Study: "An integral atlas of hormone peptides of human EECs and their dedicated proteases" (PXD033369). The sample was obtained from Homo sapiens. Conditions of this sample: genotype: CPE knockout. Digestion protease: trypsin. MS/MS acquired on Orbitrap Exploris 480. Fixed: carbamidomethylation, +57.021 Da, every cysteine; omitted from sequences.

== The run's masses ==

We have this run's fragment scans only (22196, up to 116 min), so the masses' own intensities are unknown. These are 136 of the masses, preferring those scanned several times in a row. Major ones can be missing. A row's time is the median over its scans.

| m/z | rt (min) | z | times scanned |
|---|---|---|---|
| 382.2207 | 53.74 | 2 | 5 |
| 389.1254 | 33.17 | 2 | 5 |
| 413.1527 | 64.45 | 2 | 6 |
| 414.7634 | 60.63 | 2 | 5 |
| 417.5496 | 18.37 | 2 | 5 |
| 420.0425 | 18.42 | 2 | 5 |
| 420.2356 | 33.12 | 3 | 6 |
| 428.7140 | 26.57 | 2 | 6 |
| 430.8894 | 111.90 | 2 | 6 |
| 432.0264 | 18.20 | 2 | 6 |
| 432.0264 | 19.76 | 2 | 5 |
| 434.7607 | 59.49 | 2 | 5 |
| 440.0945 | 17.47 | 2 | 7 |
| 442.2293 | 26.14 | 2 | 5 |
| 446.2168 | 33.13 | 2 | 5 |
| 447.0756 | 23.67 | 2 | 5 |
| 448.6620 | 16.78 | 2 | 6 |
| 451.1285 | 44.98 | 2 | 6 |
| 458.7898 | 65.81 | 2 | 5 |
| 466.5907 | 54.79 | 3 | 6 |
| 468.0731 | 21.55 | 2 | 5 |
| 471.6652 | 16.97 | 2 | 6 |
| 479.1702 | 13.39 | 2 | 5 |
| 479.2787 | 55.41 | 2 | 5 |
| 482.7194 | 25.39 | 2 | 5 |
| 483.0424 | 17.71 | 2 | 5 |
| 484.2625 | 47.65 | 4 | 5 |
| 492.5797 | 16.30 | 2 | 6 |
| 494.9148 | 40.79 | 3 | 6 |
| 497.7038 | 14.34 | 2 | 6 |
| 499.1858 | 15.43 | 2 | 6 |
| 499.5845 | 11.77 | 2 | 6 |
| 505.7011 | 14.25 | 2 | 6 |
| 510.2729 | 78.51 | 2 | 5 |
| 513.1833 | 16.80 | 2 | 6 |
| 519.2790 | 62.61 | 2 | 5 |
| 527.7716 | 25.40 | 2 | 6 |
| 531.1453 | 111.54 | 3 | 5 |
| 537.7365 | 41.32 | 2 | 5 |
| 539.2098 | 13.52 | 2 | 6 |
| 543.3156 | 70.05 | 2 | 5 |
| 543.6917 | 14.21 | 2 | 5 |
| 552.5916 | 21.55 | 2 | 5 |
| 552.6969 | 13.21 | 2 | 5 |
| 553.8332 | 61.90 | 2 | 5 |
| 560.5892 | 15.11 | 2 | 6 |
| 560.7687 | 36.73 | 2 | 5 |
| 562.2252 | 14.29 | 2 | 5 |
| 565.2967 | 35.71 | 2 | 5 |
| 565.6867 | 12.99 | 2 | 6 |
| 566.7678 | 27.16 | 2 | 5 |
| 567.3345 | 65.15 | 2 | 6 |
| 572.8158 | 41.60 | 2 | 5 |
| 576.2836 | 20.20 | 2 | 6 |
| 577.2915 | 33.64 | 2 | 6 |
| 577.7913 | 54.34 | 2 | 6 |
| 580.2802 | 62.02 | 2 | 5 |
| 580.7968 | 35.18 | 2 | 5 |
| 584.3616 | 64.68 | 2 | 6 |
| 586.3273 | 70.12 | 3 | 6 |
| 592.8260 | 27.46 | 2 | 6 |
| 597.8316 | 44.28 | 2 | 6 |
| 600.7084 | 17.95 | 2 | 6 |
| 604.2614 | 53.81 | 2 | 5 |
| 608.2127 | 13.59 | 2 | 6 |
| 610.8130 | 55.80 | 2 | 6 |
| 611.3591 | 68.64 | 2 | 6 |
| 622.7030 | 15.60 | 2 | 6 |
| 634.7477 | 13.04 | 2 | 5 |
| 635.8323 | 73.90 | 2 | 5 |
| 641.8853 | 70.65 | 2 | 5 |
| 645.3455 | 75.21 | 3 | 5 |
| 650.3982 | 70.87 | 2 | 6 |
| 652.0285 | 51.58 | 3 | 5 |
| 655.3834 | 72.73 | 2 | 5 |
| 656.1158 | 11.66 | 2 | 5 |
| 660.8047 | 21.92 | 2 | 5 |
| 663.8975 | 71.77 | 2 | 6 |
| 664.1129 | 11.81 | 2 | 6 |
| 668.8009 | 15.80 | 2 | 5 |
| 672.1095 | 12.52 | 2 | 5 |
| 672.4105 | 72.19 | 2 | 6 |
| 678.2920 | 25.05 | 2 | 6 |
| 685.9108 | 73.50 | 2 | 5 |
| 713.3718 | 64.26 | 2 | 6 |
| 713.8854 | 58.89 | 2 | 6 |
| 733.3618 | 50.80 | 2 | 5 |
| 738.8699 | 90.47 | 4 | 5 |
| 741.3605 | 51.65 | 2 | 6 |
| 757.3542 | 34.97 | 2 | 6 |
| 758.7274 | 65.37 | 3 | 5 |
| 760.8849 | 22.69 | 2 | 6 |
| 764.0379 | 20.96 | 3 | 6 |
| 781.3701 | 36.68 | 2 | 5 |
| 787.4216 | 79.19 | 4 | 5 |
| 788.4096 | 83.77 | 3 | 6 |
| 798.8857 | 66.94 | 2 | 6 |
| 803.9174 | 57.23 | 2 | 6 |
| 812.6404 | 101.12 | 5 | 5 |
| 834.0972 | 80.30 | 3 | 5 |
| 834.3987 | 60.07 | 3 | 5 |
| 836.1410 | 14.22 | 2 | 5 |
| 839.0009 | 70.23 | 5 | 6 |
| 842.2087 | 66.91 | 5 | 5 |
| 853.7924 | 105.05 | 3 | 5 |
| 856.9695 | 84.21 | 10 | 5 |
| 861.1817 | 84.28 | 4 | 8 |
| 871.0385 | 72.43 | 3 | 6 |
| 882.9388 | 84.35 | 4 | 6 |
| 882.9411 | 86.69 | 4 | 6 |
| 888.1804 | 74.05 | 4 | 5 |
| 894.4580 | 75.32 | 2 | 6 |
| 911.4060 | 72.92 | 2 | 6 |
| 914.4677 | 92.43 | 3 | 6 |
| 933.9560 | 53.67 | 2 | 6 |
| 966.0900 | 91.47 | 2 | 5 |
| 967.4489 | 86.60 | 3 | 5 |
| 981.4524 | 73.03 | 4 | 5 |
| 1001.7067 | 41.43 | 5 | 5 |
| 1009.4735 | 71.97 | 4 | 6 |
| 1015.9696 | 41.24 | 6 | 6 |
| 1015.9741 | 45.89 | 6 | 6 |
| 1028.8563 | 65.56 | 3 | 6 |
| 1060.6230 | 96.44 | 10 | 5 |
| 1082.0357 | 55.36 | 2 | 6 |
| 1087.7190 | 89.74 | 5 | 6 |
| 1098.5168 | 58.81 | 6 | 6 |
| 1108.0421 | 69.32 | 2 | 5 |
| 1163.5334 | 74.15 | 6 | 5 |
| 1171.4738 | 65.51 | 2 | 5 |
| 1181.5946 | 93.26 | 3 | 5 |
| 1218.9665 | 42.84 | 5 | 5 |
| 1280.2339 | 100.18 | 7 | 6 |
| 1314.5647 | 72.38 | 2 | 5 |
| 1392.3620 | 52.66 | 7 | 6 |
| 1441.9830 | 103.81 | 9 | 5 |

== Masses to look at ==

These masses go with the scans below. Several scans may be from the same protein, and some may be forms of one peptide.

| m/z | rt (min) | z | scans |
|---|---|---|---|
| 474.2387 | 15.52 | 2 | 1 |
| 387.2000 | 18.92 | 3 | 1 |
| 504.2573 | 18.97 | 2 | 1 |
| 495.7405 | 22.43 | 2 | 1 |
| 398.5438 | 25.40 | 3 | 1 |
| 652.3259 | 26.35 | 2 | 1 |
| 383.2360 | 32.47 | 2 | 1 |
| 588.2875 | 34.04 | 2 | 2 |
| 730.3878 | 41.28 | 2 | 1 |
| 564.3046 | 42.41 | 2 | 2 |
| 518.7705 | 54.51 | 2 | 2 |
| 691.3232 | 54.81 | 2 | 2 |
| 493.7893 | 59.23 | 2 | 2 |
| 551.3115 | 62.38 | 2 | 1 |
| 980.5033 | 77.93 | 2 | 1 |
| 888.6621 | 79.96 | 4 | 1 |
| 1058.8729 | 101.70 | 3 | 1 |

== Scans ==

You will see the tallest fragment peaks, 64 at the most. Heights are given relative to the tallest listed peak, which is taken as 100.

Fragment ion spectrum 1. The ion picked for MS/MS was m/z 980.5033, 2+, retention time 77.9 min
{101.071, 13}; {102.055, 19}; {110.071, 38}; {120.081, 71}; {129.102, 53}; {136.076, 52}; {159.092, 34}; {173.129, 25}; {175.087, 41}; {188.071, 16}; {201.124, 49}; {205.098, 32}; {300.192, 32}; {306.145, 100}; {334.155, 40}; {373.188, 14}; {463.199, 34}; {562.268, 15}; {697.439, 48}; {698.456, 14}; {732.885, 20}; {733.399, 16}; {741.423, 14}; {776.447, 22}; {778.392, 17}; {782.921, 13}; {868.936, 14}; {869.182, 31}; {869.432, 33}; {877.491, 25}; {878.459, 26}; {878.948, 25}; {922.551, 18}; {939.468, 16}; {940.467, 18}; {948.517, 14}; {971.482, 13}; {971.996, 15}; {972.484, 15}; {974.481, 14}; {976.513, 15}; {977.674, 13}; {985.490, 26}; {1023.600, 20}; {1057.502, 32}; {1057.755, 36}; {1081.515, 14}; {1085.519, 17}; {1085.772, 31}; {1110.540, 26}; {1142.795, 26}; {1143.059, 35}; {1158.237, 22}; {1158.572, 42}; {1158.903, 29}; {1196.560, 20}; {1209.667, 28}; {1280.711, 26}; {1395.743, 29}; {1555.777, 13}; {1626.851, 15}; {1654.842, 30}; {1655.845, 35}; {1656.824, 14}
First choice: SLVLQRPQTWADCVTW
Match confidence: 99%
Annotation:
{101.071, 13} immonium Q; {102.055, 19} unknown; {110.071, 38} unknown; {120.081, 71} unknown; {129.102, 53} unknown; {136.076, 52} unknown; {159.092, 34} immonium W; {173.129, 25} a2; {175.087, 41} unknown; {188.071, 16} unknown; {201.124, 49} b2; {205.098, 32} y1; {300.192, 32} b3; {306.145, 100} y2; {334.155, 40} unknown; {373.188, 14} unknown; {463.199, 34} unknown; {562.268, 15} unknown; {697.439, 48} b6; {698.456, 14} unknown; {732.885, 20} unknown; {733.399, 16} unknown; {741.423, 14} unknown; {776.447, 22} unknown; {778.392, 17} b13²⁺; {782.921, 13} unknown; {868.936, 14} unknown; {869.182, 31} unknown; {869.432, 33} unknown; {877.491, 25} unknown; {878.459, 26} b15²⁺; {878.948, 25} unknown; {922.551, 18} b8; {939.468, 16} unknown; {940.467, 18} unknown; {948.517, 14} unknown; {971.482, 13} parent-H2O²⁺; {971.996, 15} unknown; {972.484, 15} unknown; {974.481, 14} unknown; {976.513, 15} unknown; {977.674, 13} unknown; {985.490, 26} unknown; {1023.600, 20} b9; {1057.502, 32} unknown; {1057.755, 36} unknown; {1081.515, 14} unknown; {1085.519, 17} unknown; {1085.772, 31} unknown; {1110.540, 26} unknown; {1142.795, 26} unknown; {1143.059, 35} unknown; {1158.237, 22} unknown; {1158.572, 42} unknown; {1158.903, 29} unknown; {1196.560, 20} unknown; {1209.667, 28} b10; {1280.711, 26} b11; {1395.743, 29} b12; {1555.777, 13} b13; {1626.851, 15} a14; {1654.842, 30} b14; {1655.845, 35} b14 isotope; {1656.824, 14} unknown

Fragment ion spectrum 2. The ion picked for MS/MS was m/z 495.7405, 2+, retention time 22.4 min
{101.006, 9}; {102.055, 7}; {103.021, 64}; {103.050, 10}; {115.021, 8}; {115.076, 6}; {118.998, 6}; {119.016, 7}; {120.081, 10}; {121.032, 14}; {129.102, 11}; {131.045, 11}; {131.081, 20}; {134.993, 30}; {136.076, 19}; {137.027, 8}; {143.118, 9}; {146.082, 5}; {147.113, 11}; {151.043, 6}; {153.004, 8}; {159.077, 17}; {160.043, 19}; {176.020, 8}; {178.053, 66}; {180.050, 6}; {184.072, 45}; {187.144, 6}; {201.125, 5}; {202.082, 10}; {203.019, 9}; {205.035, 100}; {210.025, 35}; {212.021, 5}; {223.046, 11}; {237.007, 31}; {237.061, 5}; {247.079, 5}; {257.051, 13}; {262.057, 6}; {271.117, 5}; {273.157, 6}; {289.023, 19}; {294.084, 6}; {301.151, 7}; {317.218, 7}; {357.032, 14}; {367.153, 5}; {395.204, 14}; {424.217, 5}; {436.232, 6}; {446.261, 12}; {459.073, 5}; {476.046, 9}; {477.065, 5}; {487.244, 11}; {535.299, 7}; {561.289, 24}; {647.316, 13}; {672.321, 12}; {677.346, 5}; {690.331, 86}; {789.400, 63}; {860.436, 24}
First choice: [Carbamyl]-SAVEDEGLK
Match confidence: 85%
Annotation:
{101.006, 9} unknown; {102.055, 7} immonium E; {103.021, 64} unknown; {103.050, 10} a1; {115.021, 8} unknown; {115.076, 6} unknown; {118.998, 6} unknown; {119.016, 7} unknown; {120.081, 10} unknown; {121.032, 14} unknown; {129.102, 11} y1-H2O; {131.045, 11} b1; {131.081, 20} unknown; {134.993, 30} unknown; {136.076, 19} unknown; {137.027, 8} unknown; {143.118, 9} unknown; {146.082, 5} unknown; {147.113, 11} y1; {151.043, 6} unknown; {153.004, 8} unknown; {159.077, 17} unknown; {160.043, 19} unknown; {176.020, 8} unknown; {178.053, 66} unknown; {180.050, 6} unknown; {184.072, 45} b2-H2O; {187.144, 6} unknown; {201.125, 5} unknown; {202.082, 10} b2; {203.019, 9} unknown; {205.035, 100} unknown; {210.025, 35} unknown; {212.021, 5} unknown; {223.046, 11} unknown; {237.007, 31} unknown; {237.061, 5} unknown; {247.079, 5} unknown; {257.051, 13} unknown; {262.057, 6} unknown; {271.117, 5} unknown; {273.157, 6} a3; {289.023, 19} unknown; {294.084, 6} unknown; {301.151, 7} b3; {317.218, 7} y3; {357.032, 14} unknown; {367.153, 5} unknown; {395.204, 14} y7²⁺; {424.217, 5} unknown; {436.232, 6} unknown; {446.261, 12} y4; {459.073, 5} unknown; {476.046, 9} unknown; {477.065, 5} unknown; {487.244, 11} unknown; {535.299, 7} unknown; {561.289, 24} y5; {647.316, 13} unknown; {672.321, 12} y6-H2O; {677.346, 5} unknown; {690.331, 86} y6; {789.400, 63} y7; {860.436, 24} y8

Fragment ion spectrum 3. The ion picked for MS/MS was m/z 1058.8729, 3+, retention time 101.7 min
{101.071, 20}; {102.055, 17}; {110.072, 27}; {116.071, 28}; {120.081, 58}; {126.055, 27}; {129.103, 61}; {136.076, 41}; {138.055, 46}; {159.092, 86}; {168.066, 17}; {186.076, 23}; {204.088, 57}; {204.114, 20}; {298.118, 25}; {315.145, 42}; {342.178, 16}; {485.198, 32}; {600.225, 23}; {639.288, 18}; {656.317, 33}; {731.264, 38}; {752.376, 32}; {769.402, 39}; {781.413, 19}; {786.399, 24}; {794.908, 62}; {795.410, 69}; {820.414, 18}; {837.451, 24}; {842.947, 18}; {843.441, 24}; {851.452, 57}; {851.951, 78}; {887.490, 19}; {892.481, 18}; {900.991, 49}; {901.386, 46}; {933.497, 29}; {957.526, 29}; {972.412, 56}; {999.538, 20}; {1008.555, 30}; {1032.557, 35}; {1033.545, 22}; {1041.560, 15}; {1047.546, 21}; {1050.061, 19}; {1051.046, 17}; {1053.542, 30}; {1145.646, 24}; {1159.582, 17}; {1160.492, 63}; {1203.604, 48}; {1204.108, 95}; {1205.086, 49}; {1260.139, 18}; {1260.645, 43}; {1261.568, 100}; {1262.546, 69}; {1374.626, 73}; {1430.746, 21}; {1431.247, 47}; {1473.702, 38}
First choice: WQNNLLPSRQFGFIVLTTSAGIMDHEEA
Match confidence: 90%
Annotation:
{101.071, 20} immonium Q; {102.055, 17} immonium E; {110.072, 27} immonium H; {116.071, 28} unknown; {120.081, 58} immonium F; {126.055, 27} unknown; {129.103, 61} unknown; {136.076, 41} unknown; {138.055, 46} unknown; {159.092, 86} immonium W; {168.066, 17} unknown; {186.076, 23} unknown; {204.088, 57} unknown; {204.114, 20} unknown; {298.118, 25} b2-NH3; {315.145, 42} b2; {342.178, 16} int(NNL); {485.198, 32} y4; {600.225, 23} y5; {639.288, 18} b5-NH3; {656.317, 33} b5; {731.264, 38} y6; {752.376, 32} b6-NH3; {769.402, 39} b6; {781.413, 19} unknown; {786.399, 24} b13-NH3²⁺; {794.908, 62} b13²⁺; {795.410, 69} b13²⁺ isotope; {820.414, 18} unknown; {837.451, 24} unknown; {842.947, 18} b14-NH3²⁺; {843.441, 24} b14-NH3²⁺ isotope; {851.452, 57} b14²⁺; {851.951, 78} b14²⁺ isotope; {887.490, 19} unknown; {892.481, 18} b15-NH3²⁺; {900.991, 49} b15²⁺; {901.386, 46} y8; {933.497, 29} unknown; {957.526, 29} b16²⁺; {972.412, 56} y9; {999.538, 20} b17-NH3²⁺; {1008.555, 30} unknown; {1032.557, 35} unknown; {1033.545, 22} unknown; {1041.560, 15} unknown; {1047.546, 21} unknown; {1050.061, 19} b18-NH3²⁺; {1051.046, 17} unknown; {1053.542, 30} unknown; {1145.646, 24} unknown; {1159.582, 17} unknown; {1160.492, 63} y11; {1203.604, 48} y22²⁺; {1204.108, 95} y22²⁺ isotope; {1205.086, 49} unknown; {1260.139, 18} y23²⁺; {1260.645, 43} y23²⁺ isotope; {1261.568, 100} unknown; {1262.546, 69} unknown; {1374.626, 73} y13; {1430.746, 21} y26²⁺; {1431.247, 47} y26²⁺ isotope; {1473.702, 38} y14

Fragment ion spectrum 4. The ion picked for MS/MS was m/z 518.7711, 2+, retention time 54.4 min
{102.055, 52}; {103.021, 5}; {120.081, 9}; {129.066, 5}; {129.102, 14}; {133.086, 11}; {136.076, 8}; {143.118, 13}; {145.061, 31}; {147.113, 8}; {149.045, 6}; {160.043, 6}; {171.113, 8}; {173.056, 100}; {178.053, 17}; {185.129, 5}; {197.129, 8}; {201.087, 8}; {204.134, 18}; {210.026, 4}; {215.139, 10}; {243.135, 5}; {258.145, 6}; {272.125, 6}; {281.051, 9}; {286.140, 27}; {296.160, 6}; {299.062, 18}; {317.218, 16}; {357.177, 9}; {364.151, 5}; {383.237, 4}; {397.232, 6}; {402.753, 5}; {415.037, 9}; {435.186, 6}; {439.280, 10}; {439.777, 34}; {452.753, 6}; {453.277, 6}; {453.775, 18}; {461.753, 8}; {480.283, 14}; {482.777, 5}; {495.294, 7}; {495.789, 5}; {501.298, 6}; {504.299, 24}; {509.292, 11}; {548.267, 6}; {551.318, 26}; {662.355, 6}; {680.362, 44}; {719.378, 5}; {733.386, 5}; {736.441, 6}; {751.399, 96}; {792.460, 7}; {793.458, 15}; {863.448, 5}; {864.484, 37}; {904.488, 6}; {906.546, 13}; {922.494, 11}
First choice: [Carbamyl]-EIAEAYLGK
Match confidence: 90%
Annotation:
{102.055, 52} immonium E; {103.021, 5} unknown; {120.081, 9} unknown; {129.066, 5} unknown; {129.102, 14} y1-H2O; {133.086, 11} unknown; {136.076, 8} immonium Y; {143.118, 13} int(LG-CO); {145.061, 31} a1; {147.113, 8} y1; {149.045, 6} unknown; {160.043, 6} unknown; {171.113, 8} int(LG); {173.056, 100} b1; {178.053, 17} unknown; {185.129, 5} int(IA); {197.129, 8} unknown; {201.087, 8} int(AE); {204.134, 18} y2; {210.026, 4} unknown; {215.139, 10} unknown; {243.135, 5} unknown; {258.145, 6} a2; {272.125, 6} int(AEA); {281.051, 9} unknown; {286.140, 27} b2; {296.160, 6} unknown; {299.062, 18} unknown; {317.218, 16} y3; {357.177, 9} b3; {364.151, 5} int(EAY); {383.237, 4} unknown; {397.232, 6} unknown; {402.753, 5} unknown; {415.037, 9} unknown; {435.186, 6} int(AEAY); {439.280, 10} unknown; {439.777, 34} unknown; {452.753, 6} unknown; {453.277, 6} unknown; {453.775, 18} unknown; {461.753, 8} unknown; {480.283, 14} y4; {482.777, 5} unknown; {495.294, 7} unknown; {495.789, 5} unknown; {501.298, 6} unknown; {504.299, 24} unknown; {509.292, 11} unknown; {548.267, 6} unknown; {551.318, 26} y5; {662.355, 6} y6-H2O; {680.362, 44} y6; {719.378, 5} unknown; {733.386, 5} y7-H2O; {736.441, 6} unknown; {751.399, 96} y7; {792.460, 7} unknown; {793.458, 15} unknown; {863.448, 5} unknown; {864.484, 37} y8; {904.488, 6} unknown; {906.546, 13} unknown; {922.494, 11} unknown

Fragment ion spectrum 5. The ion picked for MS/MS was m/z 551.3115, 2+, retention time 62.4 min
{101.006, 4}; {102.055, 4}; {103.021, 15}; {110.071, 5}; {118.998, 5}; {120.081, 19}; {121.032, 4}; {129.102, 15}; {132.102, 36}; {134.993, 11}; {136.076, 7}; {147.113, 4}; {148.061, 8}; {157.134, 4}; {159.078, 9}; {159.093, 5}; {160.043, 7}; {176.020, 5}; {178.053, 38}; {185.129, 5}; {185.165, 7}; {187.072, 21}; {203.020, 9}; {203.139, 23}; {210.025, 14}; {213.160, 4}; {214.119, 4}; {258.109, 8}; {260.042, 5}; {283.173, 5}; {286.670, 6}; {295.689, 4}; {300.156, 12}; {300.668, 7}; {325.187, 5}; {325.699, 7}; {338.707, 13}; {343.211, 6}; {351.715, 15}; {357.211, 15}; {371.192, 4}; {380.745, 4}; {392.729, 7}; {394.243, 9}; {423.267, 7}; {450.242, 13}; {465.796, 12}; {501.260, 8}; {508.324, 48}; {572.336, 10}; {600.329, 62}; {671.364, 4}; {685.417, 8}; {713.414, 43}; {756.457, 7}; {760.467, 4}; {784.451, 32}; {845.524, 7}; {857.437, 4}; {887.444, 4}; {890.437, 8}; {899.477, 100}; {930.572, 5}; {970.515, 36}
First choice: VRMNVLADAL
Match confidence: 99%
Annotation:
{101.006, 4} unknown; {102.055, 4} unknown; {103.021, 15} unknown; {110.071, 5} unknown; {118.998, 5} unknown; {120.081, 19} unknown; {121.032, 4} unknown; {129.102, 15} unknown; {132.102, 36} y1; {134.993, 11} unknown; {136.076, 7} unknown; {147.113, 4} unknown; {148.061, 8} unknown; {157.134, 4} unknown; {159.078, 9} int(AD-CO); {159.093, 5} unknown; {160.043, 7} unknown; {176.020, 5} unknown; {178.053, 38} unknown; {185.129, 5} y2-H2O; {185.165, 7} int(VL-CO); {187.072, 21} int(AD); {203.020, 9} unknown; {203.139, 23} y2; {210.025, 14} unknown; {213.160, 4} int(VL); {214.119, 4} int(NV); {258.109, 8} int(ADA); {260.042, 5} unknown; {283.173, 5} unknown; {286.670, 6} unknown; {295.689, 4} unknown; {300.156, 12} y3-H2O; {300.668, 7} b5²⁺; {325.187, 5} unknown; {325.699, 7} unknown; {338.707, 13} unknown; {343.211, 6} unknown; {351.715, 15} unknown; {357.211, 15} b6²⁺; {371.192, 4} y4-H2O; {380.745, 4} unknown; {392.729, 7} b7²⁺; {394.243, 9} unknown; {423.267, 7} unknown; {450.242, 13} b8²⁺; {465.796, 12} unknown; {501.260, 8} b4; {508.324, 48} unknown; {572.336, 10} a5; {600.329, 62} b5; {671.364, 4} unknown; {685.417, 8} a6; {713.414, 43} b6; {756.457, 7} a7; {760.467, 4} unknown; {784.451, 32} b7; {845.524, 7} unknown; {857.437, 4} unknown; {887.444, 4} unknown; {890.437, 8} unknown; {899.477, 100} b8; {930.572, 5} unknown; {970.515, 36} b9

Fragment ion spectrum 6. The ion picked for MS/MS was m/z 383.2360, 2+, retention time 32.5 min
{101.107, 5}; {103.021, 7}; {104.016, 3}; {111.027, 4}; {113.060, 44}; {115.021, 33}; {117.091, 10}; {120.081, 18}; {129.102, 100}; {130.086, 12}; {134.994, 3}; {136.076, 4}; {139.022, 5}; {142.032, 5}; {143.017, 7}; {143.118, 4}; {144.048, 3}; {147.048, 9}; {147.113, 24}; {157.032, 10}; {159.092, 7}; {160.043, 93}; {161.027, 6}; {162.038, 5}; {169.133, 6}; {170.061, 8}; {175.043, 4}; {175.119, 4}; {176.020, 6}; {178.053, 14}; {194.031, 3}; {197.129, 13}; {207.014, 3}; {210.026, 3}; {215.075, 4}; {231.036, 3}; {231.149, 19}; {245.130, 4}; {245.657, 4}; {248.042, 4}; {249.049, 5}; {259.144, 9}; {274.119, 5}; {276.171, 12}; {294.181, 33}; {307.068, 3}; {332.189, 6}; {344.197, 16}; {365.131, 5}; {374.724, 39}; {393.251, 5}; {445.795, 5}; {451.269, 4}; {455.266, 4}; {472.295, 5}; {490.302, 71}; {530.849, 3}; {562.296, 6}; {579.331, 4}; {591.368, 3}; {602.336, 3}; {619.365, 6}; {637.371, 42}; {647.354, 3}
First choice: not identified

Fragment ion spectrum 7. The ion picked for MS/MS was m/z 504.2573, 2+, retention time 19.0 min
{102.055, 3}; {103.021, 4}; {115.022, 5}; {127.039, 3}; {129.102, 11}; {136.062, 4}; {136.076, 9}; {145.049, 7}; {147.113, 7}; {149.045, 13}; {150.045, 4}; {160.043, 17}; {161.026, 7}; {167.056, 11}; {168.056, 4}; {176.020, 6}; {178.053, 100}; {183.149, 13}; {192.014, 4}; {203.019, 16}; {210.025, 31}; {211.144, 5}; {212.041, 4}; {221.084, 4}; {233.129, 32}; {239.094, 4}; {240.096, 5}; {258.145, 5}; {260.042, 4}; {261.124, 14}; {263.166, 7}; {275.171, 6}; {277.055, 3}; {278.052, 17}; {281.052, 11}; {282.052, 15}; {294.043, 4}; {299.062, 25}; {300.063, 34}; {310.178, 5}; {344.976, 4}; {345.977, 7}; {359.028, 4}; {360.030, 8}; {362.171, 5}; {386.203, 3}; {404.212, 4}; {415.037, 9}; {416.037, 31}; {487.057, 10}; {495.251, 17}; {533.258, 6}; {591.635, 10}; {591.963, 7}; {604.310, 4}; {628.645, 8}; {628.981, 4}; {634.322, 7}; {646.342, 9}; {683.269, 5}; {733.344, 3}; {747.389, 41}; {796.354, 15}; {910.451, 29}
First choice: PYTLEEQK
Match confidence: 99%
Annotation:
{102.055, 3} immonium E; {103.021, 4} unknown; {115.022, 5} unknown; {127.039, 3} unknown; {129.102, 11} y1-H2O; {136.062, 4} unknown; {136.076, 9} immonium Y; {145.049, 7} unknown; {147.113, 7} y1; {149.045, 13} unknown; {150.045, 4} unknown; {160.043, 17} unknown; {161.026, 7} unknown; {167.056, 11} unknown; {168.056, 4} unknown; {176.020, 6} unknown; {178.053, 100} unknown; {183.149, 13} unknown; {192.014, 4} unknown; {203.019, 16} unknown; {210.025, 31} unknown; {211.144, 5} unknown; {212.041, 4} unknown; {221.084, 4} unknown; {233.129, 32} a2; {239.094, 4} unknown; {240.096, 5} unknown; {258.145, 5} y2-NH3; {260.042, 4} unknown; {261.124, 14} b2; {263.166, 7} unknown; {275.171, 6} y2; {277.055, 3} unknown; {278.052, 17} unknown; {281.052, 11} unknown; {282.052, 15} unknown; {294.043, 4} unknown; {299.062, 25} unknown; {300.063, 34} unknown; {310.178, 5} unknown; {344.976, 4} unknown; {345.977, 7} unknown; {359.028, 4} unknown; {360.030, 8} unknown; {362.171, 5} b3; {386.203, 3} y3-H2O; {404.212, 4} y3; {415.037, 9} unknown; {416.037, 31} unknown; {487.057, 10} unknown; {495.251, 17} parent-H2O²⁺; {533.258, 6} y4; {591.635, 10} unknown; {591.963, 7} unknown; {604.310, 4} unknown; {628.645, 8} unknown; {628.981, 4} unknown; {634.322, 7} unknown; {646.342, 9} y5; {683.269, 5} unknown; {733.344, 3} b6; {747.389, 41} y6; {796.354, 15} unknown; {910.451, 29} y7

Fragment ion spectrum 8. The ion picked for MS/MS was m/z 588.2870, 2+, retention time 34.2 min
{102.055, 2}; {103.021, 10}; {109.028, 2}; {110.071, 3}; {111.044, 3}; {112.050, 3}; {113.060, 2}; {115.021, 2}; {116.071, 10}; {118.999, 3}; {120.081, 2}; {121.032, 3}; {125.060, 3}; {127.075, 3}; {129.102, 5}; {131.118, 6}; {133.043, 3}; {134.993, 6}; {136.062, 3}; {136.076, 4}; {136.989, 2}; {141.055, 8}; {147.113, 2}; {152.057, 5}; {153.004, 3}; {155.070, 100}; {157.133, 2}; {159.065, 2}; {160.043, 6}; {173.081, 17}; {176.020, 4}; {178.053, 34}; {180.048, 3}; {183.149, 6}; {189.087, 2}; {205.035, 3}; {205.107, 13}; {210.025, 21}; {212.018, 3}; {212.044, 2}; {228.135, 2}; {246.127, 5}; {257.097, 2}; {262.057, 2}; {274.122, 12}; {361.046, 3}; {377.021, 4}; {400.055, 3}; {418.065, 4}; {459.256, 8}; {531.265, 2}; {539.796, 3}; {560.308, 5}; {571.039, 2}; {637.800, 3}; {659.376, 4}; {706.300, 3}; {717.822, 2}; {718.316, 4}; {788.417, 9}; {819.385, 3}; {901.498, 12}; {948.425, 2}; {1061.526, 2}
First choice: [Carbamyl]-ALELDSNNEK
Match confidence: 40%
Annotation:
{102.055, 2} immonium E; {103.021, 10} unknown; {109.028, 2} unknown; {110.071, 3} unknown; {111.044, 3} unknown; {112.050, 3} unknown; {113.060, 2} unknown; {115.021, 2} unknown; {116.071, 10} unknown; {118.999, 3} unknown; {120.081, 2} unknown; {121.032, 3} unknown; {125.060, 3} unknown; {127.075, 3} unknown; {129.102, 5} y1-H2O; {131.118, 6} unknown; {133.043, 3} unknown; {134.993, 6} unknown; {136.062, 3} unknown; {136.076, 4} unknown; {136.989, 2} unknown; {141.055, 8} unknown; {147.113, 2} y1; {152.057, 5} unknown; {153.004, 3} unknown; {155.070, 100} unknown; {157.133, 2} unknown; {159.065, 2} unknown; {160.043, 6} unknown; {173.081, 17} unknown; {176.020, 4} unknown; {178.053, 34} unknown; {180.048, 3} unknown; {183.149, 6} unknown; {189.087, 2} unknown; {205.035, 3} unknown; {205.107, 13} unknown; {210.025, 21} unknown; {212.018, 3} unknown; {212.044, 2} unknown; {228.135, 2} b2; {246.127, 5} unknown; {257.097, 2} unknown; {262.057, 2} unknown; {274.122, 12} unknown; {361.046, 3} unknown; {377.021, 4} unknown; {400.055, 3} unknown; {418.065, 4} unknown; {459.256, 8} unknown; {531.265, 2} y9²⁺; {539.796, 3} unknown; {560.308, 5} unknown; {571.039, 2} unknown; {637.800, 3} unknown; {659.376, 4} unknown; {706.300, 3} y6; {717.822, 2} unknown; {718.316, 4} unknown; {788.417, 9} unknown; {819.385, 3} y7; {901.498, 12} unknown; {948.425, 2} y8; {1061.526, 2} y9

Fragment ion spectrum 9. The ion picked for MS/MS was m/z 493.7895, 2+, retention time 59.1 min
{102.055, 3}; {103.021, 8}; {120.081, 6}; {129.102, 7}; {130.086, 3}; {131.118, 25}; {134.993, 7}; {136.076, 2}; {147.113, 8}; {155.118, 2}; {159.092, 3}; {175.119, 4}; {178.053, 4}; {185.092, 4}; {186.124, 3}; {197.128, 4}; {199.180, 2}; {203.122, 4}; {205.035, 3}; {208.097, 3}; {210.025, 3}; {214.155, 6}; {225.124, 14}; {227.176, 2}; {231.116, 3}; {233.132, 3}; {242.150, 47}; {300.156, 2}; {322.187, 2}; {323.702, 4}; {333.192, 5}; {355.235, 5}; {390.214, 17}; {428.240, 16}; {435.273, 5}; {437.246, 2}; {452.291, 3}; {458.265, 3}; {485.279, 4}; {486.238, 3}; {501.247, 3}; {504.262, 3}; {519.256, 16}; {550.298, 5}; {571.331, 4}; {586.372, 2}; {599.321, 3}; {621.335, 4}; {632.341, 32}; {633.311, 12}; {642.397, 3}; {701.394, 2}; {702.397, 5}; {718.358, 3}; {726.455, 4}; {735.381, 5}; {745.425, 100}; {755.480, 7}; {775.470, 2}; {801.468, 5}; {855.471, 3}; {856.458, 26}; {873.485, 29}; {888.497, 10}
First choice: IQILEGWK
Match confidence: 99%
Annotation:
{102.055, 3} immonium E; {103.021, 8} unknown; {120.081, 6} unknown; {129.102, 7} y1-H2O; {130.086, 3} y1-NH3; {131.118, 25} unknown; {134.993, 7} unknown; {136.076, 2} unknown; {147.113, 8} y1; {155.118, 2} unknown; {159.092, 3} immonium W; {175.119, 4} unknown; {178.053, 4} unknown; {185.092, 4} unknown; {186.124, 3} unknown; {197.128, 4} unknown; {199.180, 2} int(IL-CO); {203.122, 4} unknown; {205.035, 3} unknown; {208.097, 3} unknown; {210.025, 3} unknown; {214.155, 6} a2; {225.124, 14} b2-NH3; {227.176, 2} int(IL); {231.116, 3} unknown; {233.132, 3} unknown; {242.150, 47} b2; {300.156, 2} int(LEG); {322.187, 2} unknown; {323.702, 4} unknown; {333.192, 5} y2; {355.235, 5} b3; {390.214, 17} y3; {428.240, 16} y7-H2O²⁺; {435.273, 5} unknown; {437.246, 2} y7²⁺; {452.291, 3} unknown; {458.265, 3} unknown; {485.279, 4} parent-NH3²⁺; {486.238, 3} int(LEGW); {501.247, 3} y4-H2O; {504.262, 3} unknown; {519.256, 16} y4; {550.298, 5} unknown; {571.331, 4} unknown; {586.372, 2} unknown; {599.321, 3} unknown; {621.335, 4} unknown; {632.341, 32} y5; {633.311, 12} unknown; {642.397, 3} unknown; {701.394, 2} unknown; {702.397, 5} unknown; {718.358, 3} unknown; {726.455, 4} unknown; {735.381, 5} unknown; {745.425, 100} y6; {755.480, 7} unknown; {775.470, 2} unknown; {801.468, 5} unknown; {855.471, 3} y7-H2O; {856.458, 26} y7-NH3; {873.485, 29} y7; {888.497, 10} unknown
Looks chimeric with: ARFEELNADLFR, charge 3, m/z 494.26; its peaks: 175.119 is y1, 322.187 is y2, 435.273 is y3, 550.298 is y4, 621.335 is y5, 735.381 is y6

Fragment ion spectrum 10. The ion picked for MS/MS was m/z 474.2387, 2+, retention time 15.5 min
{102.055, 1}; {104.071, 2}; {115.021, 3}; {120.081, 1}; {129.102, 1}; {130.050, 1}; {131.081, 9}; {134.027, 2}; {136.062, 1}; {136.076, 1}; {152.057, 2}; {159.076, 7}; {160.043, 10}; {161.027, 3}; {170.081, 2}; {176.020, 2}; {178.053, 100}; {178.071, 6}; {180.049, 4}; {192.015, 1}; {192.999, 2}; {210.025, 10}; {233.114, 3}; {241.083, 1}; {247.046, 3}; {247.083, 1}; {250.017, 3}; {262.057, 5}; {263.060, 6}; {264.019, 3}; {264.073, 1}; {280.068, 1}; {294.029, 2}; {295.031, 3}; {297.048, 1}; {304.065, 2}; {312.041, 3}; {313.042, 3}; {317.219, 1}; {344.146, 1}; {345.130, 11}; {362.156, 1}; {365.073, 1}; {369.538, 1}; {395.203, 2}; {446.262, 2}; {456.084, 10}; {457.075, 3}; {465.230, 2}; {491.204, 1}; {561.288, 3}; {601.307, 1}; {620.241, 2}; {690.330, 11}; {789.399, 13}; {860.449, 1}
Compared with scan 2, the neutral mass is about 43.00 Da lighter. Shared peaks include scan 2's y3, y4, y5, y6, y7 and y7²⁺. Moved by the same mass: that scan's b2 to 159.076.
First choice: SAVEDEGLK
Match confidence: 99%
Annotation:
{102.055, 1} immonium E; {104.071, 2} unknown; {115.021, 3} unknown; {120.081, 1} unknown; {129.102, 1} y1-H2O; {130.050, 1} unknown; {131.081, 9} a2; {134.027, 2} unknown; {136.062, 1} unknown; {136.076, 1} unknown; {152.057, 2} unknown; {159.076, 7} b2; {160.043, 10} unknown; {161.027, 3} unknown; {170.081, 2} unknown; {176.020, 2} unknown; {178.053, 100} unknown; {178.071, 6} unknown; {180.049, 4} unknown; {192.015, 1} unknown; {192.999, 2} unknown; {210.025, 10} unknown; {233.114, 3} unknown; {241.083, 1} unknown; {247.046, 3} unknown; {247.083, 1} unknown; {250.017, 3} unknown; {262.057, 5} unknown; {263.060, 6} unknown; {264.019, 3} unknown; {264.073, 1} unknown; {280.068, 1} unknown; {294.029, 2} unknown; {295.031, 3} unknown; {297.048, 1} unknown; {304.065, 2} unknown; {312.041, 3} unknown; {313.042, 3} unknown; {317.219, 1} y3; {344.146, 1} unknown; {345.130, 11} unknown; {362.156, 1} unknown; {365.073, 1} unknown; {369.538, 1} unknown; {395.203, 2} y7²⁺; {446.262, 2} y4; {456.084, 10} unknown; {457.075, 3} unknown; {465.230, 2} parent-H2O²⁺; {491.204, 1} unknown; {561.288, 3} y5; {601.307, 1} unknown; {620.241, 2} unknown; {690.330, 11} y6; {789.399, 13} y7; {860.449, 1} unknown

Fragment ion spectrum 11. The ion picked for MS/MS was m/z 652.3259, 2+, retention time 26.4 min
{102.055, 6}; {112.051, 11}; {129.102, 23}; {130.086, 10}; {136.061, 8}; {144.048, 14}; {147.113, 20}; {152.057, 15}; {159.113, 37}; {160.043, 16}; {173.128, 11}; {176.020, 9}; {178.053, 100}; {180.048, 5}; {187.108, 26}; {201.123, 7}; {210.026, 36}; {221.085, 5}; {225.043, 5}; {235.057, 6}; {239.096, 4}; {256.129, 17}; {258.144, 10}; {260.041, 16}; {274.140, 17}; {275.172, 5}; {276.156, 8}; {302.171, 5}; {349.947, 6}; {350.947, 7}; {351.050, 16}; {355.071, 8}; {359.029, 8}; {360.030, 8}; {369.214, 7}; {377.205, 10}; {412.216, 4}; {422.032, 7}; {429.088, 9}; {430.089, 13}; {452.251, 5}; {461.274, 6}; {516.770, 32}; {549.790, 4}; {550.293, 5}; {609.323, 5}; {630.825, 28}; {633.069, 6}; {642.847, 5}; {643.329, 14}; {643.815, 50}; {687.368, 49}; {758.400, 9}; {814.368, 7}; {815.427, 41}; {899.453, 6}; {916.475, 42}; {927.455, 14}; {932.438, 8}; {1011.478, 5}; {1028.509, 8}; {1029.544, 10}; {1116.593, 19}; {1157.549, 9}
First choice: [Carbamyl]-LDEREAGITEK
Match confidence: 85%
Annotation:
{102.055, 6} immonium E; {112.051, 11} unknown; {129.102, 23} a1; {130.086, 10} y1-NH3; {136.061, 8} unknown; {144.048, 14} unknown; {147.113, 20} y1; {152.057, 15} unknown; {159.113, 37} unknown; {160.043, 16} unknown; {173.128, 11} unknown; {176.020, 9} unknown; {178.053, 100} unknown; {180.048, 5} unknown; {187.108, 26} unknown; {201.123, 7} unknown; {210.026, 36} unknown; {221.085, 5} unknown; {225.043, 5} unknown; {235.057, 6} unknown; {239.096, 4} unknown; {256.129, 17} unknown; {258.144, 10} y2-H2O; {260.041, 16} unknown; {274.140, 17} unknown; {275.172, 5} unknown; {276.156, 8} y2; {302.171, 5} unknown; {349.947, 6} unknown; {350.947, 7} unknown; {351.050, 16} unknown; {355.071, 8} unknown; {359.029, 8} unknown; {360.030, 8} unknown; {369.214, 7} unknown; {377.205, 10} y3; {412.216, 4} unknown; {422.032, 7} unknown; {429.088, 9} unknown; {430.089, 13} unknown; {452.251, 5} y8²⁺; {461.274, 6} unknown; {516.770, 32} y9²⁺; {549.790, 4} unknown; {550.293, 5} unknown; {609.323, 5} unknown; {630.825, 28} unknown; {633.069, 6} unknown; {642.847, 5} unknown; {643.329, 14} parent-H2O²⁺; {643.815, 50} parent-NH3²⁺; {687.368, 49} unknown; {758.400, 9} unknown; {814.368, 7} b7; {815.427, 41} unknown; {899.453, 6} unknown; {916.475, 42} unknown; {927.455, 14} b8; {932.438, 8} unknown; {1011.478, 5} b9-NH3; {1028.509, 8} b9; {1029.544, 10} unknown; {1116.593, 19} unknown; {1157.549, 9} b10

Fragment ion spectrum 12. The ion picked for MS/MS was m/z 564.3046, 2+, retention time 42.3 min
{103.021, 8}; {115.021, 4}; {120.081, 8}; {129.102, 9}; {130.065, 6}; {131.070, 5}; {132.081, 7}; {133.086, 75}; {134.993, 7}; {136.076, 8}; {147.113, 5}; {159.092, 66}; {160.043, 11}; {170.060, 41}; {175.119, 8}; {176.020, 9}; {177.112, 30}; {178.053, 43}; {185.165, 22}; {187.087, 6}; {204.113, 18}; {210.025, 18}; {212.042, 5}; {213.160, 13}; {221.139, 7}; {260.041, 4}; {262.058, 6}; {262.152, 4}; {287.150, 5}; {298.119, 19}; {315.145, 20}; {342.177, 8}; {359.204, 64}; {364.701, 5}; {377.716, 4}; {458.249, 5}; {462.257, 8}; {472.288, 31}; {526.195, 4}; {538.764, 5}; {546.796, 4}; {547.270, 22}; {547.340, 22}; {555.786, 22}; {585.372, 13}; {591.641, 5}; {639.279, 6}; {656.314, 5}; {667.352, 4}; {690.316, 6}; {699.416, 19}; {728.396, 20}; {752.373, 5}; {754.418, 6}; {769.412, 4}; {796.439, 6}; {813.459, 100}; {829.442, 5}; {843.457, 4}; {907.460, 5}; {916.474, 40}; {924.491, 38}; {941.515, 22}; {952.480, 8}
First choice: WQNNLLPSR
Match confidence: 99%
Annotation:
{103.021, 8} unknown; {115.021, 4} unknown; {120.081, 8} unknown; {129.102, 9} unknown; {130.065, 6} unknown; {131.070, 5} unknown; {132.081, 7} unknown; {133.086, 75} unknown; {134.993, 7} unknown; {136.076, 8} unknown; {147.113, 5} unknown; {159.092, 66} immonium W; {160.043, 11} unknown; {170.060, 41} unknown; {175.119, 8} y1; {176.020, 9} unknown; {177.112, 30} unknown; {178.053, 43} unknown; {185.165, 22} unknown; {187.087, 6} unknown; {204.113, 18} unknown; {210.025, 18} unknown; {212.042, 5} unknown; {213.160, 13} unknown; {221.139, 7} unknown; {260.041, 4} unknown; {262.058, 6} unknown; {262.152, 4} y2; {287.150, 5} a2; {298.119, 19} b2-NH3; {315.145, 20} b2; {342.177, 8} y3-NH3; {359.204, 64} y3; {364.701, 5} unknown; {377.716, 4} unknown; {458.249, 5} unknown; {462.257, 8} y8-H2O²⁺; {472.288, 31} y4; {526.195, 4} unknown; {538.764, 5} unknown; {546.796, 4} unknown; {547.270, 22} unknown; {547.340, 22} unknown; {555.786, 22} parent-NH3²⁺; {585.372, 13} y5; {591.641, 5} unknown; {639.279, 6} unknown; {656.314, 5} b5; {667.352, 4} unknown; {690.316, 6} unknown; {699.416, 19} y6; {728.396, 20} unknown; {752.373, 5} b6-NH3; {754.418, 6} unknown; {769.412, 4} unknown; {796.439, 6} y7-NH3; {813.459, 100} y7; {829.442, 5} unknown; {843.457, 4} unknown; {907.460, 5} unknown; {916.474, 40} unknown; {924.491, 38} y8-NH3; {941.515, 22} y8; {952.480, 8} unknown

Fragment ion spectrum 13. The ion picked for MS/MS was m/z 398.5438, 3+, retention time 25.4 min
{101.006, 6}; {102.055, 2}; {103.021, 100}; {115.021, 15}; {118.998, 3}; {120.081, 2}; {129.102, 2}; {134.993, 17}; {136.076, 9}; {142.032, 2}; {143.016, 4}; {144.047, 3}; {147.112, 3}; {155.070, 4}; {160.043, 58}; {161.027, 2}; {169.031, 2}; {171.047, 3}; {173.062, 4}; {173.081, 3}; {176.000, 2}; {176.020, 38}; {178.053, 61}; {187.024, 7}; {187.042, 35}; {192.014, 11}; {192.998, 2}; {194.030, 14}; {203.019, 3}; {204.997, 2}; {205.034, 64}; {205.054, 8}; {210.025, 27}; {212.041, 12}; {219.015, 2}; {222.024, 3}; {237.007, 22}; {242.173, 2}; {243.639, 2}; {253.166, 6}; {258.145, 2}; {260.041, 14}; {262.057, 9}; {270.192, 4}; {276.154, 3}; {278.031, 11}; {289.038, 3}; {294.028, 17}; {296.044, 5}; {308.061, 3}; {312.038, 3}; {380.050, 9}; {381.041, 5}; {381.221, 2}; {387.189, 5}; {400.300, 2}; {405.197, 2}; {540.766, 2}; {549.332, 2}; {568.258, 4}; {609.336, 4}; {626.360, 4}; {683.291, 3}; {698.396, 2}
First choice: LRLQDYEEK
Match confidence: 90%
Annotation:
{101.006, 6} unknown; {102.055, 2} immonium E; {103.021, 100} unknown; {115.021, 15} unknown; {118.998, 3} unknown; {120.081, 2} unknown; {129.102, 2} y1-H2O; {134.993, 17} unknown; {136.076, 9} immonium Y; {142.032, 2} unknown; {143.016, 4} unknown; {144.047, 3} unknown; {147.112, 3} y1; {155.070, 4} unknown; {160.043, 58} unknown; {161.027, 2} unknown; {169.031, 2} unknown; {171.047, 3} unknown; {173.062, 4} unknown; {173.081, 3} unknown; {176.000, 2} unknown; {176.020, 38} unknown; {178.053, 61} unknown; {187.024, 7} unknown; {187.042, 35} unknown; {192.014, 11} unknown; {192.998, 2} unknown; {194.030, 14} unknown; {203.019, 3} unknown; {204.997, 2} unknown; {205.034, 64} unknown; {205.054, 8} unknown; {210.025, 27} unknown; {212.041, 12} unknown; {219.015, 2} unknown; {222.024, 3} unknown; {237.007, 22} unknown; {242.173, 2} unknown; {243.639, 2} unknown; {253.166, 6} b2-NH3; {258.145, 2} y2-H2O; {260.041, 14} unknown; {262.057, 9} unknown; {270.192, 4} b2; {276.154, 3} y2; {278.031, 11} unknown; {289.038, 3} unknown; {294.028, 17} unknown; {296.044, 5} unknown; {308.061, 3} unknown; {312.038, 3} unknown; {380.050, 9} unknown; {381.041, 5} unknown; {381.221, 2} unknown; {387.189, 5} y3-H2O; {400.300, 2} unknown; {405.197, 2} y3; {540.766, 2} y8²⁺; {549.332, 2} unknown; {568.258, 4} y4; {609.336, 4} b5-NH3; {626.360, 4} b5; {683.291, 3} y5; {698.396, 2} unknown

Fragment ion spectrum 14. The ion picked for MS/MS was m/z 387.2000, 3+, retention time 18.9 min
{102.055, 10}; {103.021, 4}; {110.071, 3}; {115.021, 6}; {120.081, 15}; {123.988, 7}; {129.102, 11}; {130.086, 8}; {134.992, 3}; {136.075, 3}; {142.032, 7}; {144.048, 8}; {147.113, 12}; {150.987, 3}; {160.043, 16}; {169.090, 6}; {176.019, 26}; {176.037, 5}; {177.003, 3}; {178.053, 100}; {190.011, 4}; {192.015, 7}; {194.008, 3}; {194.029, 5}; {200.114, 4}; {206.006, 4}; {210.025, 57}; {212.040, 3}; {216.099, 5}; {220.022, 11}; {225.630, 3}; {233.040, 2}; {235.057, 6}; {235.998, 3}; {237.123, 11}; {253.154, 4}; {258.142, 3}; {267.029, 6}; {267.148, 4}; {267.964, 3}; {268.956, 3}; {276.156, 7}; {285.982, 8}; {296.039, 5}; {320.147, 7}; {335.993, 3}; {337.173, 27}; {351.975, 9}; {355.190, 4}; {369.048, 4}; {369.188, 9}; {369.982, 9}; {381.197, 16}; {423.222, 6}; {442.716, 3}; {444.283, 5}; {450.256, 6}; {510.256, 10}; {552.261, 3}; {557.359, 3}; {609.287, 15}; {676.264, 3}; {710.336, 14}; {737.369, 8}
First choice: [Carbamyl]-RHLTGEFEK
Match confidence: 85%
Annotation:
{102.055, 10} immonium E; {103.021, 4} unknown; {110.071, 3} immonium H; {115.021, 6} unknown; {120.081, 15} immonium F; {123.988, 7} unknown; {129.102, 11} y1-H2O; {130.086, 8} y1-NH3; {134.992, 3} unknown; {136.075, 3} unknown; {142.032, 7} unknown; {144.048, 8} unknown; {147.113, 12} y1; {150.987, 3} unknown; {160.043, 16} unknown; {169.090, 6} b2²⁺; {176.019, 26} unknown; {176.037, 5} unknown; {177.003, 3} unknown; {178.053, 100} unknown; {190.011, 4} unknown; {192.015, 7} unknown; {194.008, 3} unknown; {194.029, 5} unknown; {200.114, 4} b1; {206.006, 4} unknown; {210.025, 57} unknown; {212.040, 3} unknown; {216.099, 5} unknown; {220.022, 11} unknown; {225.630, 3} b3²⁺; {233.040, 2} unknown; {235.057, 6} unknown; {235.998, 3} unknown; {237.123, 11} unknown; {253.154, 4} unknown; {258.142, 3} y2-H2O; {267.029, 6} unknown; {267.148, 4} b4-H2O²⁺; {267.964, 3} unknown; {268.956, 3} unknown; {276.156, 7} y2; {285.982, 8} unknown; {296.039, 5} unknown; {320.147, 7} b2-NH3; {335.993, 3} unknown; {337.173, 27} b2; {351.975, 9} unknown; {355.190, 4} unknown; {369.048, 4} unknown; {369.188, 9} b6²⁺; {369.982, 9} unknown; {381.197, 16} parent-H2O³⁺; {423.222, 6} y3; {442.716, 3} b7²⁺; {444.283, 5} unknown; {450.256, 6} b3; {510.256, 10} unknown; {552.261, 3} y4; {557.359, 3} unknown; {609.287, 15} y5; {676.264, 3} unknown; {710.336, 14} y6; {737.369, 8} b6

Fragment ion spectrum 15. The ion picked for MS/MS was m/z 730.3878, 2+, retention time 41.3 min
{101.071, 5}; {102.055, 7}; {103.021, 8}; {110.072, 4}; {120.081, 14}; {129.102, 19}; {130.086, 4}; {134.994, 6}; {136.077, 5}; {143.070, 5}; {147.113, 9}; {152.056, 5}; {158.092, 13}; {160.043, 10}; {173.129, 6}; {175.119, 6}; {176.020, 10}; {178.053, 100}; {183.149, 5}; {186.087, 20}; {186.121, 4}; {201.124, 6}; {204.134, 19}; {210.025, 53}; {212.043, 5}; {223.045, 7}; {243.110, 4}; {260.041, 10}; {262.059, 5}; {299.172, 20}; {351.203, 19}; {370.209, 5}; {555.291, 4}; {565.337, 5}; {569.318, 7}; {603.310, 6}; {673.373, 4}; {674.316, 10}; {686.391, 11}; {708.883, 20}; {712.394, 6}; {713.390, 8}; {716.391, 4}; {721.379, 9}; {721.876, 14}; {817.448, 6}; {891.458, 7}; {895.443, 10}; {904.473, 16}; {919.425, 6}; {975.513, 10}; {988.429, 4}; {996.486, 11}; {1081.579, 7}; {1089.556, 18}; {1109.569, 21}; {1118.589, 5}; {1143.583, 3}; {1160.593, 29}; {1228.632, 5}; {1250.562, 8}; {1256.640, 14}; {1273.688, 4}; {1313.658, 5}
First choice: [Carbamyl]-AQVARPGGDTIFGK
Match confidence: 80%
Annotation:
{101.071, 5} immonium Q; {102.055, 7} unknown; {103.021, 8} unknown; {110.072, 4} unknown; {120.081, 14} immonium F; {129.102, 19} y1-H2O; {130.086, 4} y1-NH3; {134.994, 6} unknown; {136.077, 5} unknown; {143.070, 5} unknown; {147.113, 9} y1; {152.056, 5} unknown; {158.092, 13} unknown; {160.043, 10} unknown; {173.129, 6} unknown; {175.119, 6} unknown; {176.020, 10} unknown; {178.053, 100} unknown; {183.149, 5} unknown; {186.087, 20} unknown; {186.121, 4} unknown; {201.124, 6} unknown; {204.134, 19} y2; {210.025, 53} unknown; {212.043, 5} unknown; {223.045, 7} unknown; {243.110, 4} b2; {260.041, 10} unknown; {262.059, 5} unknown; {299.172, 20} int(QVA); {351.203, 19} y3; {370.209, 5} unknown; {555.291, 4} b11²⁺; {565.337, 5} y5; {569.318, 7} b5; {603.310, 6} unknown; {673.373, 4} y13²⁺; {674.316, 10} unknown; {686.391, 11} unknown; {708.883, 20} unknown; {712.394, 6} unknown; {713.390, 8} unknown; {716.391, 4} unknown; {721.379, 9} parent-H2O²⁺; {721.876, 14} parent-NH3²⁺; {817.448, 6} unknown; {891.458, 7} y9; {895.443, 10} b9; {904.473, 16} unknown; {919.425, 6} unknown; {975.513, 10} unknown; {988.429, 4} unknown; {996.486, 11} b10; {1081.579, 7} a11; {1089.556, 18} unknown; {1109.569, 21} b11; {1118.589, 5} y11; {1143.583, 3} unknown; {1160.593, 29} unknown; {1228.632, 5} unknown; {1250.562, 8} unknown; {1256.640, 14} b12; {1273.688, 4} unknown; {1313.658, 5} b13

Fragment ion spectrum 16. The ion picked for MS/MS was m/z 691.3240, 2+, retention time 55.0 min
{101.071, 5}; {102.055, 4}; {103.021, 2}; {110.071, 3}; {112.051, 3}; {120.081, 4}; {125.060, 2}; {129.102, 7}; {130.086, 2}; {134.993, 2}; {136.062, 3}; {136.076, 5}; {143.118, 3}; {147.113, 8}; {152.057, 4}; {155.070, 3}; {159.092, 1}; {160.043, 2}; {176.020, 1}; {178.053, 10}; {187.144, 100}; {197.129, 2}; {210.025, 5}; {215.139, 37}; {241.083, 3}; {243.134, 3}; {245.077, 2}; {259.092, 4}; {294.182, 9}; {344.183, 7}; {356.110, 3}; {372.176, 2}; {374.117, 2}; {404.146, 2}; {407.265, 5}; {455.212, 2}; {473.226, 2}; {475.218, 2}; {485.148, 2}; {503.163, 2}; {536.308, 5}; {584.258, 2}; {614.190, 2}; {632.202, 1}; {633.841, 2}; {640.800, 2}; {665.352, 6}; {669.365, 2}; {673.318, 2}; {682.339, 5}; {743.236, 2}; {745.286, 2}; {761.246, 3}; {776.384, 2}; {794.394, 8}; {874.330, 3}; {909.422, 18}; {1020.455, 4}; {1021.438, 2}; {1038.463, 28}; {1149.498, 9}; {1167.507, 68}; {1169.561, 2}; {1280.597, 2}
First choice: TLEEDEEELFK
Match confidence: 99%
Annotation:
{101.071, 5} unknown; {102.055, 4} immonium E; {103.021, 2} unknown; {110.071, 3} unknown; {112.051, 3} unknown; {120.081, 4} immonium F; {125.060, 2} unknown; {129.102, 7} y1-H2O; {130.086, 2} y1-NH3; {134.993, 2} unknown; {136.062, 3} unknown; {136.076, 5} unknown; {143.118, 3} unknown; {147.113, 8} y1; {152.057, 4} unknown; {155.070, 3} unknown; {159.092, 1} unknown; {160.043, 2} unknown; {176.020, 1} unknown; {178.053, 10} unknown; {187.144, 100} a2; {197.129, 2} b2-H2O; {210.025, 5} unknown; {215.139, 37} b2; {241.083, 3} int(EE-H2O); {243.134, 3} int(LE); {245.077, 2} int(ED); {259.092, 4} int(EE); {294.182, 9} y2; {344.183, 7} b3; {356.110, 3} int(EED-H2O); {372.176, 2} int(LEE); {374.117, 2} int(EED); {404.146, 2} unknown; {407.265, 5} y3; {455.212, 2} y7²⁺; {473.226, 2} b4; {475.218, 2} unknown; {485.148, 2} unknown; {503.163, 2} int(EEDE); {536.308, 5} y4; {584.258, 2} y9²⁺; {614.190, 2} unknown; {632.202, 1} unknown; {633.841, 2} unknown; {640.800, 2} y10²⁺; {665.352, 6} y5; {669.365, 2} unknown; {673.318, 2} unknown; {682.339, 5} unknown; {743.236, 2} unknown; {745.286, 2} unknown; {761.246, 3} unknown; {776.384, 2} y6-H2O; {794.394, 8} y6; {874.330, 3} unknown; {909.422, 18} y7; {1020.455, 4} y8-H2O; {1021.438, 2} y8-NH3; {1038.463, 28} y8; {1149.498, 9} y9-H2O; {1167.507, 68} y9; {1169.561, 2} unknown; {1280.597, 2} y10

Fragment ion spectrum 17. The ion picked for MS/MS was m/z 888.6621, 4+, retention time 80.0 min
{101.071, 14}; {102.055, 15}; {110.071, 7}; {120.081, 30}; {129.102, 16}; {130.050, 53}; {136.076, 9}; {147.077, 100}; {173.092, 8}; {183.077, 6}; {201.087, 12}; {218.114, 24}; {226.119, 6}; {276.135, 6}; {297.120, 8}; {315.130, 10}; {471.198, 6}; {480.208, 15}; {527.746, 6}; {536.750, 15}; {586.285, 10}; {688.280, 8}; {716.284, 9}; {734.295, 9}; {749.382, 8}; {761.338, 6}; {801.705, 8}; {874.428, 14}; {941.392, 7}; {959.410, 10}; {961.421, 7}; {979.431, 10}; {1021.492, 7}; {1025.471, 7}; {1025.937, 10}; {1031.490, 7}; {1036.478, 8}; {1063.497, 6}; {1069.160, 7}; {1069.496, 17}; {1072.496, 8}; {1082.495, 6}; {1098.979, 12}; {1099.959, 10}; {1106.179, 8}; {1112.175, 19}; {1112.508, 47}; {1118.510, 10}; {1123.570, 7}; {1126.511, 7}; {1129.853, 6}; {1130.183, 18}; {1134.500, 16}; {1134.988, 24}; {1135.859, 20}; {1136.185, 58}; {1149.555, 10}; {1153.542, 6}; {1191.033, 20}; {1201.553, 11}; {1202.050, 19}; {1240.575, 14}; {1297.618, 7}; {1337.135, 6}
First choice: EANMKCPQIVIAFYEERLTWHSCPEDEAQ
Match confidence: 90%
Annotation:
{101.071, 14} immonium Q; {102.055, 15} a1; {110.071, 7} immonium H; {120.081, 30} immonium F; {129.102, 16} unknown; {130.050, 53} y1-NH3; {136.076, 9} immonium Y; {147.077, 100} y1; {173.092, 8} a2; {183.077, 6} b2-H2O; {201.087, 12} b2; {218.114, 24} y2; {226.119, 6} int(PQ); {276.135, 6} unknown; {297.120, 8} b3-H2O; {315.130, 10} b3; {471.198, 6} b8-H2O²⁺; {480.208, 15} b8²⁺; {527.746, 6} b9-H2O²⁺; {536.750, 15} b9²⁺; {586.285, 10} b10²⁺; {688.280, 8} y6; {716.284, 9} b6-H2O; {734.295, 9} b6; {749.382, 8} unknown; {761.338, 6} unknown; {801.705, 8} unknown; {874.428, 14} unknown; {941.392, 7} b8-H2O; {959.410, 10} b8; {961.421, 7} unknown; {979.431, 10} unknown; {1021.492, 7} unknown; {1025.471, 7} unknown; {1025.937, 10} unknown; {1031.490, 7} b17-H2O²⁺; {1036.478, 8} unknown; {1063.497, 6} unknown; {1069.160, 7} b26³⁺; {1069.496, 17} b26³⁺ isotope; {1072.496, 8} b9; {1082.495, 6} unknown; {1098.979, 12} y17²⁺; {1099.959, 10} unknown; {1106.179, 8} unknown; {1112.175, 19} b27³⁺; {1112.508, 47} b27³⁺ isotope; {1118.510, 10} unknown; {1123.570, 7} unknown; {1126.511, 7} unknown; {1129.853, 6} unknown; {1130.183, 18} unknown; {1134.500, 16} y18²⁺; {1134.988, 24} unknown; {1135.859, 20} b28³⁺; {1136.185, 58} b28³⁺ isotope; {1149.555, 10} unknown; {1153.542, 6} b10-H2O; {1191.033, 20} y19²⁺; {1201.553, 11} unknown; {1202.050, 19} unknown; {1240.575, 14} y20²⁺; {1297.618, 7} unknown; {1337.135, 6} unknown

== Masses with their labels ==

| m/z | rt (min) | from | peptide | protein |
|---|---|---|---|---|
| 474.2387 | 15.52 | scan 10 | SAVEDEGLK | HSPA1A |
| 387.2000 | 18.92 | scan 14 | [Carbamyl]-RHLTGEFEK | RAN |
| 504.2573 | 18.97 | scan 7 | PYTLEEQK | ATP1B3 |
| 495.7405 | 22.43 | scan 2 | [Carbamyl]-SAVEDEGLK | HSPA1A |
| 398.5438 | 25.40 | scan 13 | LRLQDYEEK | EZR |
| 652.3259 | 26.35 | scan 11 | [Carbamyl]-LDEREAGITEK | TPI1 |
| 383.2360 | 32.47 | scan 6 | unknown | - |
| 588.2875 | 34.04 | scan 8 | [Carbamyl]-ALELDSNNEK (only a guess) | FKBP4, if the peptide is right |
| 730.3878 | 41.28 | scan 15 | [Carbamyl]-AQVARPGGDTIFGK (uncertain) | HINT1, if the peptide is right |
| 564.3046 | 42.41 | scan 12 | WQNNLLPSR | RPS15A |
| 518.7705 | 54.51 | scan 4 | [Carbamyl]-EIAEAYLGK | HSPA8 |
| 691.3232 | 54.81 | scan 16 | TLEEDEEELFK | RANBP1 |
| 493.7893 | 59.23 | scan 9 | IQILEGWK | NQO1 |
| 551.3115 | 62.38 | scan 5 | VRMNVLADAL | RPS15A |
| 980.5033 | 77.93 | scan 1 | SLVLQRPQTWADCVTW | UBA1 |
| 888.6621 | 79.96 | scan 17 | EANMKCPQIVIAFYEERLTWHSCPEDEAQ | CBX3 |
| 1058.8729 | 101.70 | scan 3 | WQNNLLPSRQFGFIVLTTSAGIMDHEEA | RPS15A |

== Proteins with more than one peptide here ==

- Scans 3, 5 and 12: 3 peptides of Small ribosomal subunit protein uS8 (RPS15A, P62244). These scans cover residues 2-11 and 89-116 of its 130 residues.